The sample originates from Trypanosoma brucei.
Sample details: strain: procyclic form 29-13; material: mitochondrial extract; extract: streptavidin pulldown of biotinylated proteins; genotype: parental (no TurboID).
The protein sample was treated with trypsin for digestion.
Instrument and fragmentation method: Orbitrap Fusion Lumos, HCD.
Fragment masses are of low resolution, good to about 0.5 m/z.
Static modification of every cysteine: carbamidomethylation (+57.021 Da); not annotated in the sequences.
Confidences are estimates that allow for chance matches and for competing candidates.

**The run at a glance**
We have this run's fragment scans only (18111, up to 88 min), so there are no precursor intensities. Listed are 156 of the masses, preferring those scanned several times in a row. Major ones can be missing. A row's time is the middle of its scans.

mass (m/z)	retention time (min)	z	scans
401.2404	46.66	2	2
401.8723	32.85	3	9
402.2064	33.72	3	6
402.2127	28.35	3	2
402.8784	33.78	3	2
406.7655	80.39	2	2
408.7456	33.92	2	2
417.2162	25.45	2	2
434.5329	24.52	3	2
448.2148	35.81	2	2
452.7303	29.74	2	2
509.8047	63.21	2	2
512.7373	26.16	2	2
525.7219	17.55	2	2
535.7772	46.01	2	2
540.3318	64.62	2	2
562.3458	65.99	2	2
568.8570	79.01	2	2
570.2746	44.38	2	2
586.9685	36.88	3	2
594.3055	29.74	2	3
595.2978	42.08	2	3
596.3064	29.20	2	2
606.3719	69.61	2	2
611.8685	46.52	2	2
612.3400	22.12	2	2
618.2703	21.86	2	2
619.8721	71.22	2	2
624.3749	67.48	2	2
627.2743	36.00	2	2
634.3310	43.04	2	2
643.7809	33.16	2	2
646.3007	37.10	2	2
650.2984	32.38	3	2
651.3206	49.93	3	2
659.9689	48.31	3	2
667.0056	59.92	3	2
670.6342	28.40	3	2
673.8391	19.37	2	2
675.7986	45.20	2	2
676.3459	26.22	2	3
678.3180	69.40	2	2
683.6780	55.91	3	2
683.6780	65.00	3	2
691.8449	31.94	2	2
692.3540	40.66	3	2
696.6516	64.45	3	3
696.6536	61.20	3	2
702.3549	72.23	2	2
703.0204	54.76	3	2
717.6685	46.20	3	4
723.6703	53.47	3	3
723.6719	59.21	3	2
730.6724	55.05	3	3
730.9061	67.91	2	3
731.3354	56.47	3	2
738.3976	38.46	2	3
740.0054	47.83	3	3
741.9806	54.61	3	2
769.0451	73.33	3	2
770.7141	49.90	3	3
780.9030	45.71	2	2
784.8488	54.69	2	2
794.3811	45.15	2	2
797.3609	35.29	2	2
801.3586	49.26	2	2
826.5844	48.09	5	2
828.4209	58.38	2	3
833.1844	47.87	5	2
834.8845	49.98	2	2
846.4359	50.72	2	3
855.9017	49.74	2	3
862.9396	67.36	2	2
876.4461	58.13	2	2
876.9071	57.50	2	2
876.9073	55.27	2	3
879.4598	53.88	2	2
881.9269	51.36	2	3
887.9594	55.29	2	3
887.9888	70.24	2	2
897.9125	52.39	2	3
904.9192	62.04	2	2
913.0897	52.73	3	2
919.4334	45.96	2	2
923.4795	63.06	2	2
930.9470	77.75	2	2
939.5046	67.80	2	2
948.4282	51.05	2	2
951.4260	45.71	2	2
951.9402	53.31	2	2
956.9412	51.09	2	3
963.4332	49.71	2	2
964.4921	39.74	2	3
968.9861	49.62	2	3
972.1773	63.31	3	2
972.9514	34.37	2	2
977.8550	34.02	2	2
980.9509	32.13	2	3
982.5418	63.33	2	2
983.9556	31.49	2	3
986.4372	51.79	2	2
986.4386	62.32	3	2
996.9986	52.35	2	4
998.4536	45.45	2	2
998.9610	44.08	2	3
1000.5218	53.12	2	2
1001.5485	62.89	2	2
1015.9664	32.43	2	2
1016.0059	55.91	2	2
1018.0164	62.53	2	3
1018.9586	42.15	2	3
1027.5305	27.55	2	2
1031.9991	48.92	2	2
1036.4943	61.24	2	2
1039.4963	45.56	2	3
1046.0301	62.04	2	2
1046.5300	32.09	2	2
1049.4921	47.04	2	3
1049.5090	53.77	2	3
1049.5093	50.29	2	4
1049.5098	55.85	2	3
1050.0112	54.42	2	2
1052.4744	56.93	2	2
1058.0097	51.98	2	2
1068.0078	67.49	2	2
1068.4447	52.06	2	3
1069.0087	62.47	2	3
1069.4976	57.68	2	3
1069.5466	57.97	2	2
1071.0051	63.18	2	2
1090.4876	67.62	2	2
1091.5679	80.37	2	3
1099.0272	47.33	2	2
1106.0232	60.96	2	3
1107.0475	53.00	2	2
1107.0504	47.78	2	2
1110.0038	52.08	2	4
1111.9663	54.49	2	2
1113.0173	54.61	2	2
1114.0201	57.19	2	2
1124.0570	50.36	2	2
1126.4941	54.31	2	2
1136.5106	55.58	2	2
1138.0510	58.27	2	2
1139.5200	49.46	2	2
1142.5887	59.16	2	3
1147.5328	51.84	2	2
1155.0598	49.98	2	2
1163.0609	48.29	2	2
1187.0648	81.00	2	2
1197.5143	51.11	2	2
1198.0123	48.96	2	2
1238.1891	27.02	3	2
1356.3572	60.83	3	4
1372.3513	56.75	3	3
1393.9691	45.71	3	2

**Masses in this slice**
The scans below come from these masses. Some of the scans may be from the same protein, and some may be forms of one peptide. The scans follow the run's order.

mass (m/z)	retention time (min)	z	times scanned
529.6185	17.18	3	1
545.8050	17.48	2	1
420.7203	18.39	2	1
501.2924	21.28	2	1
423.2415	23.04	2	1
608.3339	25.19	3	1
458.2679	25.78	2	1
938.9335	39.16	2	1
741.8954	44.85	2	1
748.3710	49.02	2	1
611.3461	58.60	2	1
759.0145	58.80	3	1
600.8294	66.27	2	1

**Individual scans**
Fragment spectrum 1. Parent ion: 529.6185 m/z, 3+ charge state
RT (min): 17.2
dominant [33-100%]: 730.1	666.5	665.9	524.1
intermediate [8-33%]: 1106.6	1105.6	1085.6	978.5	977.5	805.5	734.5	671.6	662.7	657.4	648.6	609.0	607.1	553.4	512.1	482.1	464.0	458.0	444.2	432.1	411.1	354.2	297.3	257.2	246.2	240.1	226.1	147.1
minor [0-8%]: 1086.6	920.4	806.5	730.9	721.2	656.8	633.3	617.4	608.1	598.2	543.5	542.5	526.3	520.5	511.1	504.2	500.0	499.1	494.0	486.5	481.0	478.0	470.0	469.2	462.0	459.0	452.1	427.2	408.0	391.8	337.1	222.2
Candidate sequences:
1. KKPQKGDATEEEVK	confident
Protein: 60S ribosomal protein L13 (Tb03.3K10.380, Q57V55)
Explained peaks:
- y1, 147.1
- b2-NH3, 240.1
- y2, 246.2
- b2, 257.2
- b3, 354.2
- b7++, 391.8
- b9++, 478.0
- y4, 504.2
- b10++, 542.5
- y10++, 553.4
- b11++, 607.1
- y11++, 617.4
- y5, 633.3
- b12-H2O++ or b12-NH3++, 662.7
- y12++, 665.9
- b12++, 671.6
- y13++, 730.1
- y6, 734.5
- y7, 805.5
- y7 isotope, 806.5
- y8, 920.4
- y9, 977.5
- y9 isotope, 978.5
- y10, 1105.6
- y10 isotope, 1106.6

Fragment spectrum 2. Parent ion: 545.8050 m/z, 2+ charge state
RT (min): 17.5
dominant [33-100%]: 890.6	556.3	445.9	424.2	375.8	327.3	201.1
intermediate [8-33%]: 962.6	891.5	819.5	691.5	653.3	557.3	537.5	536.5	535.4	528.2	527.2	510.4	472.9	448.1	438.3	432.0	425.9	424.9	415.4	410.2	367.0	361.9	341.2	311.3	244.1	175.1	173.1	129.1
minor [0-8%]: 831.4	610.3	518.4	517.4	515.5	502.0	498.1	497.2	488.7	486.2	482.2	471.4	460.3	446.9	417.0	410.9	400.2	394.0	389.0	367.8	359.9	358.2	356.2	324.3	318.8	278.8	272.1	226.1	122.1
Candidate sequences:
1. AEAQRPPPPK	confident
Protein: I/6 autoantigen (Tb07.28B13.630, Q57WF9)
Explained peaks:
- y1-H2O, 129.1
- a2, 173.1
- b2, 201.1
- y2-H2O, 226.1
- a3 or y2, 244.1
- b3, 272.1
- b6++, 327.3
- y3, 341.2
- b7++, 375.8
- b4, 400.2
- y7++, 410.2
- b8++, 424.2
- y4, 438.3
- y8++, 445.9
- b9++, 472.9
- y9++, 510.4
- y5-H2O, 517.4
- y5-NH3, 518.4
- y5, 535.4
- b5, 556.3
- b5 isotope, 557.3
- b6, 653.3
- y6, 691.5
- y7, 819.5
- y8, 890.6
- y8 isotope, 891.5

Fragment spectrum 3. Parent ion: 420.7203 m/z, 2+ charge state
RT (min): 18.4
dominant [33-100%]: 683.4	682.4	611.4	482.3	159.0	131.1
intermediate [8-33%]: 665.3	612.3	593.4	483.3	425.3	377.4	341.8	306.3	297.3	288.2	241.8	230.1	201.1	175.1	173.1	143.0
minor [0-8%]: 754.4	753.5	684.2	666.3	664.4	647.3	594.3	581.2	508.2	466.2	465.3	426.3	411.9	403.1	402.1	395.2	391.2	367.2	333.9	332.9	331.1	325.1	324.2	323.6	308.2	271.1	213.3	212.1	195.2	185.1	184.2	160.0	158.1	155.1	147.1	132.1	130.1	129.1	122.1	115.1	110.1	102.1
Candidate sequences:
1. SAAEGHLR	confident
Protein: Glyceraldehyde-3-phosphate dehydrogenase, glycosomal (P22512)
Explained peaks:
- imm H, 110.1
- a2, 131.1
- y1-NH3, 158.1
- b2, 159.0
- y1, 175.1
- b3-H2O, 212.1
- b3, 230.1
- y4++, 241.8
- y2, 288.2
- y5-H2O++, 297.3
- y5++, 306.3
- y6++, 341.8
- y7++, 377.4
- y3, 425.3
- y3 isotope, 426.3
- y4-NH3, 465.3
- y4, 482.3
- y4 isotope, 483.3
- y5-H2O, 593.4
- y5, 611.4
- y5 isotope, 612.3
- y6-H2O, 664.4
- y6-NH3, 665.3
- b7, 666.3
- y6, 682.4
- y6 isotope, 683.4
- y7, 753.5
- y7 isotope, 754.4

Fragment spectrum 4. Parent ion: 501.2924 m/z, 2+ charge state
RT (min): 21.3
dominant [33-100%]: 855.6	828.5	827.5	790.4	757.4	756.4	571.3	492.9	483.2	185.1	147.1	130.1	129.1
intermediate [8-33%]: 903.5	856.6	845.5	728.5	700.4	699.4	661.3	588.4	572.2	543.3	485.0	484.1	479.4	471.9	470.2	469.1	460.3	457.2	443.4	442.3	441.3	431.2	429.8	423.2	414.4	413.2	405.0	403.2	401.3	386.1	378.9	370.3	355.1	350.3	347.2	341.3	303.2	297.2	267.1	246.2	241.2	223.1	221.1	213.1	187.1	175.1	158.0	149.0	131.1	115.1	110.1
Candidate sequences:
1. RALTEQGVK	confident
Protein: Putative enoyl-CoA reductase (ENCR, Q57ZC7)
Explained peaks:
- a1, 129.1
- y1, 147.1
- y2, 246.2
- y3, 303.2
- b3, 341.3
- y8++, 423.2
- y4, 431.2
- y5-NH3 or a5, 543.3
- b5, 571.3
- b5 isotope, 572.2
- y6, 661.3
- b6, 699.4
- b6 isotope, 700.4
- b7, 756.4
- b7 isotope, 757.4
- y8, 845.5
- b8, 855.6
- b8 isotope, 856.6

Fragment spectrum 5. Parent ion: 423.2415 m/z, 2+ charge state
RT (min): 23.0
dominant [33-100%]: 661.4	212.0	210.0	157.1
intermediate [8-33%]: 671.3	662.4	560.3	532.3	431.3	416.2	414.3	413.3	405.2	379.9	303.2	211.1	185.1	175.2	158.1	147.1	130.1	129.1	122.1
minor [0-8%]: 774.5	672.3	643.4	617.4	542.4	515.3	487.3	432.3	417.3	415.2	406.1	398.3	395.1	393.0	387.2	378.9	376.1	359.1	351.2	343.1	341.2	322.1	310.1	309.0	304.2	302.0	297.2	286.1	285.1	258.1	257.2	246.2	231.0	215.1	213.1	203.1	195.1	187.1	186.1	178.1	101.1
Compared with scan 4, the neutral mass is about 156.10 Da lighter. Shared peaks include scan 4's y1, y2, y3, y4 and y6. Shifted by that mass: scan 4's b3 to 185.1 (b2 here).
Candidate sequences:
1. ALTEQGVK	confident
Protein: Putative enoyl-CoA reductase (ENCR, Q57ZC7)
Explained peaks:
- y1-H2O, 129.1
- y1, 147.1
- a2, 157.1
- b2, 185.1
- y2, 246.2
- a3, 258.1
- y3, 303.2
- y4-H2O, 413.3
- p-H2O++, 414.3
- y4, 431.3
- y4 isotope, 432.3
- a5, 515.3
- y5-H2O, 542.4
- y5, 560.3
- y6-H2O, 643.4
- y6, 661.4
- y6 isotope, 662.4
- y7, 774.5

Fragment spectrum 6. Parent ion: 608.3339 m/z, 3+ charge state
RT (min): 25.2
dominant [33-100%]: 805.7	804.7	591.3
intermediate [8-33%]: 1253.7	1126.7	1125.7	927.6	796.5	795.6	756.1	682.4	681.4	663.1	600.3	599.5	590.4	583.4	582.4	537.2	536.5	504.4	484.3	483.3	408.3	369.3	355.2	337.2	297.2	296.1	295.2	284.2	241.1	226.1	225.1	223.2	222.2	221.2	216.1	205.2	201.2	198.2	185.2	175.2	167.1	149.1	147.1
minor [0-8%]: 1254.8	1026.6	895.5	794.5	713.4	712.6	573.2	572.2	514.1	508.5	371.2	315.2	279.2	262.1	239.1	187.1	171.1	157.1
Candidate sequences:
1. SKPSVAKDDTLVVNGHR	confident
Protein: Glyceraldehyde-3-phosphate dehydrogenase, glycosomal (P22512)
Explained peaks:
- y1, 175.2
- y3++, 185.2
- b2-H2O, 198.2
- b2, 216.1
- y2-NH3 or b3-H2O, 295.2
- y3, 369.3
- y4, 483.3
- y4 isotope, 484.3
- b11++, 572.2
- y5, 582.4
- y5 isotope, 583.4
- y12++, 663.1
- y6, 681.4
- y6 isotope, 682.4
- y13++, 712.6
- y14++, 756.1
- y7, 794.5
- y15-H2O++, 795.6
- y15++, 804.7
- y8, 895.5
- y10, 1125.7
- y10 isotope, 1126.7
- y11, 1253.7
- y11 isotope, 1254.8

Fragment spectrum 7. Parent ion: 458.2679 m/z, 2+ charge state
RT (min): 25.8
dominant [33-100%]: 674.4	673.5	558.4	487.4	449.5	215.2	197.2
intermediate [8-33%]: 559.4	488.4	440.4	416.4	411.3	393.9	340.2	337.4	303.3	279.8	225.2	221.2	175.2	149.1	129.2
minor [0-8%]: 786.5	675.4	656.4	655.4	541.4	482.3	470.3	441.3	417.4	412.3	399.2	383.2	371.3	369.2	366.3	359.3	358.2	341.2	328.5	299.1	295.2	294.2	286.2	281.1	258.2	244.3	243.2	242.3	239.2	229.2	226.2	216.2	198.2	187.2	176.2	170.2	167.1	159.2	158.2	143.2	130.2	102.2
Candidate sequences:
1. EIDAALKR	confident
Protein: Glyceraldehyde-3-phosphate dehydrogenase, glycosomal (P22512)
Explained peaks:
- a1, 102.2
- y1-NH3, 158.2
- y1, 175.2
- a2, 215.2
- b2-H2O, 225.2
- b2, 243.2
- y5++, 279.8
- y2-NH3, 286.2
- y2, 303.3
- y6++, 337.4
- b3-H2O, 340.2
- b3, 358.2
- y7++, 393.9
- b4-H2O, 411.3
- b4-H2O isotope, 412.3
- y3, 416.4
- y3 isotope, 417.4
- p-H2O++, 449.5
- y4-NH3, 470.3
- b5-H2O, 482.3
- y4, 487.4
- y4 isotope, 488.4
- y5-NH3, 541.4
- y5, 558.4
- y5 isotope, 559.4
- y6-H2O, 655.4
- y6-NH3, 656.4
- y6, 673.5
- y6 isotope, 674.4
- y7, 786.5

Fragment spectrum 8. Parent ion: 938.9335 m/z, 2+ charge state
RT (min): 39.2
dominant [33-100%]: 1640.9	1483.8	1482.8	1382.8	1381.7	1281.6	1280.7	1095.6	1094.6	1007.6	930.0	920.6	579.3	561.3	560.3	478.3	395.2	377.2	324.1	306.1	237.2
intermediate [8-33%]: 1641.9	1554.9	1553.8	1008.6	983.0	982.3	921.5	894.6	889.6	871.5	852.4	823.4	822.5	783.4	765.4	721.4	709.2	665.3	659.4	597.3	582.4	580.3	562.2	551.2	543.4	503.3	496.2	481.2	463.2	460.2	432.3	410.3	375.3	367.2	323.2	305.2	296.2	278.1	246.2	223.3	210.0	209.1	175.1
Candidate sequences: not identified

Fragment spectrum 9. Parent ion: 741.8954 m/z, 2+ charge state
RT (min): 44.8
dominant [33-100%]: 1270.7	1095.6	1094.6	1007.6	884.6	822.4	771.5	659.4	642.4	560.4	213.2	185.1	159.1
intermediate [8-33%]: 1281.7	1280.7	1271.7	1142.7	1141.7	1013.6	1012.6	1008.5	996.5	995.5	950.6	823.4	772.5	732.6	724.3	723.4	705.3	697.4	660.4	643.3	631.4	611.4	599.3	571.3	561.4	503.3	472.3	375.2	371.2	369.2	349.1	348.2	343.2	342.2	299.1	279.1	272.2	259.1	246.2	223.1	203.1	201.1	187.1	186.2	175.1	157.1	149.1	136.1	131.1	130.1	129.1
Candidate sequences:
1. LVEEQLEAVEAPR	confident
Protein: Dynein heavy chain, putative (Tb03.27F10.490, Q57WX6)
Explained peaks:
- y1-H2O, 157.1
- y1, 175.1
- a2, 185.1
- b2, 213.2
- y2, 272.2
- b3, 342.2
- y3, 343.2
- y4, 472.3
- y5 or a5, 571.3
- b5, 599.3
- y6, 642.4
- y6 isotope, 643.3
- y7, 771.5
- y7 isotope, 772.5
- y8, 884.6
- y9, 1012.6
- y9 isotope, 1013.6
- y10, 1141.7
- y10 isotope, 1142.7
- y11, 1270.7
- y11 isotope, 1271.7

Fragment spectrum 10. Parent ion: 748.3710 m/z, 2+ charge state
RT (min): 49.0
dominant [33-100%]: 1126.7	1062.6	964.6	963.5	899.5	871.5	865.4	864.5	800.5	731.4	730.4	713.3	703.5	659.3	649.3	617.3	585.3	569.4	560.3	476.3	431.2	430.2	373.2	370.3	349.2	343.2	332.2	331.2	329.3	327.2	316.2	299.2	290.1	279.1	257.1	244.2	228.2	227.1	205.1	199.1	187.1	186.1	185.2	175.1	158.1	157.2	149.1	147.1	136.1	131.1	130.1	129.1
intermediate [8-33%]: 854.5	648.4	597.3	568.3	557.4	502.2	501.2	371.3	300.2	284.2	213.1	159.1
Candidate sequences:
1. AINAYVTDM(+15.99)APWK	probable
Protein: methionine--tRNA ligase (Tb10.70.6470, Q38C91)
Explained peaks:
- y1-H2O, 129.1
- imm Y, 136.1
- y1, 147.1
- a2, 157.2
- imm W, 159.1
- b2, 185.2
- b3, 299.2
- b4, 370.3
- y3, 430.2
- y3 isotope, 431.2
- y4, 501.2
- y5, 648.4
- y7, 864.5
- y7 isotope, 865.4
- y8, 963.5
- y8 isotope, 964.6
- y9, 1126.7

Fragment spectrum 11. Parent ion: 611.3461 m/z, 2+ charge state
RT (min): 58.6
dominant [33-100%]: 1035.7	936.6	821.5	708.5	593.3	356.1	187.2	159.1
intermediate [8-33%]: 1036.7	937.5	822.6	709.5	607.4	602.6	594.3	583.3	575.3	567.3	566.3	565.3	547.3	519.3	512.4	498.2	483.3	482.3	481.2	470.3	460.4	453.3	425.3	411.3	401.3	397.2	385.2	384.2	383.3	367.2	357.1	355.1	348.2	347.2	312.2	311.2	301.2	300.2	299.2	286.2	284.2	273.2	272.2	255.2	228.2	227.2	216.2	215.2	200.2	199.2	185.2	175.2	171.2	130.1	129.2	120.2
Candidate sequences:
1. SVVDLTFIATR	confident
Protein: Glyceraldehyde-3-phosphate dehydrogenase, glycosomal (P22512)
Explained peaks:
- imm F, 120.2
- a2, 159.1
- y1, 175.2
- b2, 187.2
- b3, 286.2
- y3, 347.2
- y6++, 355.1
- b4-H2O, 383.3
- b4, 401.3
- y7++, 411.3
- y4, 460.4
- p-H2O++, 602.6
- y5, 607.4
- y6, 708.5
- y6 isotope, 709.5
- y7, 821.5
- y7 isotope, 822.6
- y8, 936.6
- y8 isotope, 937.5
- y9, 1035.7
- y9 isotope, 1036.7

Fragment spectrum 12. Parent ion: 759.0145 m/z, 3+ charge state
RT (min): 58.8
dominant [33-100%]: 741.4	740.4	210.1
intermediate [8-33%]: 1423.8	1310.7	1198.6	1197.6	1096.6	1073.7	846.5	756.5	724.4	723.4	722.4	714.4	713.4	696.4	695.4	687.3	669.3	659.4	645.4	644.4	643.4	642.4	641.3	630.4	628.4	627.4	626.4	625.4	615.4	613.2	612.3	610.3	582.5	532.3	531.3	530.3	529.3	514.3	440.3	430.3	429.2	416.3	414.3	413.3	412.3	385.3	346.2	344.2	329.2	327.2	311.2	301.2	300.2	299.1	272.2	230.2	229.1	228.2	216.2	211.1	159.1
Candidate sequences: no reliable match

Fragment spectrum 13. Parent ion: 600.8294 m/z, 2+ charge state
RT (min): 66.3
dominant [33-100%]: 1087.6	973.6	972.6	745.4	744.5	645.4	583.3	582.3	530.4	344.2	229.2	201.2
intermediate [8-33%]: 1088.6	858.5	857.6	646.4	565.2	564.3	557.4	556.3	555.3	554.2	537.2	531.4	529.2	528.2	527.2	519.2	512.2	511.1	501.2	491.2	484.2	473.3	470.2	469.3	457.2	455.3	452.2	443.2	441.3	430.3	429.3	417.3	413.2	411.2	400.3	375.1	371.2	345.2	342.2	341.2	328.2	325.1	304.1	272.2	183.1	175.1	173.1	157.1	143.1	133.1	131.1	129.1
Candidate sequences:
1. LDDLVDLLER	confident
Protein: Uncharacterized protein (Tb05.26K5.220, Q57ZW9)
Explained peaks:
- y1-H2O, 157.1
- y1, 175.1
- a2, 201.2
- b2, 229.2
- y2, 304.1
- b3, 344.2
- y3-NH3, 400.3
- y3, 417.3
- a4 or y7++, 429.3
- b4, 457.2
- y4, 530.4
- y4 isotope, 531.4
- b5, 556.3
- y5, 645.4
- y5 isotope, 646.4
- y6, 744.5
- y6 isotope, 745.4
- y7, 857.6
- y7 isotope, 858.5
- y8, 972.6
- y8 isotope, 973.6
- y9, 1087.6
- y9 isotope, 1088.6

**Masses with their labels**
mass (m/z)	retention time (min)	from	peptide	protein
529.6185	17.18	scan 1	KKPQKGDATEEEVK	Tb03.3K10.380
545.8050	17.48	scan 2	AEAQRPPPPK	Tb07.28B13.630
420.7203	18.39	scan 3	SAAEGHLR	Glyceraldehyde-3-phosphate dehydrogenase, glycosomal (P22512)
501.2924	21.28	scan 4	RALTEQGVK	ENCR
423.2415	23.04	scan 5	ALTEQGVK	ENCR
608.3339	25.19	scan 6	SKPSVAKDDTLVVNGHR	Glyceraldehyde-3-phosphate dehydrogenase, glycosomal (P22512)
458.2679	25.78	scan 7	EIDAALKR	Glyceraldehyde-3-phosphate dehydrogenase, glycosomal (P22512)
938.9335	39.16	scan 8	no label	-
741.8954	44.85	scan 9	LVEEQLEAVEAPR	Tb03.27F10.490
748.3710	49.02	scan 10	AINAYVTDM(+15.99)APWK	methionine--tRNA ligase (Q38C91)
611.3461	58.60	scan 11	SVVDLTFIATR	Glyceraldehyde-3-phosphate dehydrogenase, glycosomal (P22512)
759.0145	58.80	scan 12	no label	-
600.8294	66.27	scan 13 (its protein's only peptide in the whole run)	LDDLVDLLER	Tb05.26K5.220 (rests on one peptide)

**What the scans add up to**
- Scans 3, 6, 7 and 11: 4 peptides of Glyceraldehyde-3-phosphate dehydrogenase, glycosomal (P22512). These scans cover residues 68-84, 118-125, 256-266 and 272-279 of its 359 residues.
- Scans 4 and 5: 2 peptides of Putative enoyl-CoA reductase (ENCR, Q57ZC7). These scans cover residues 62-70 of its 298 residues.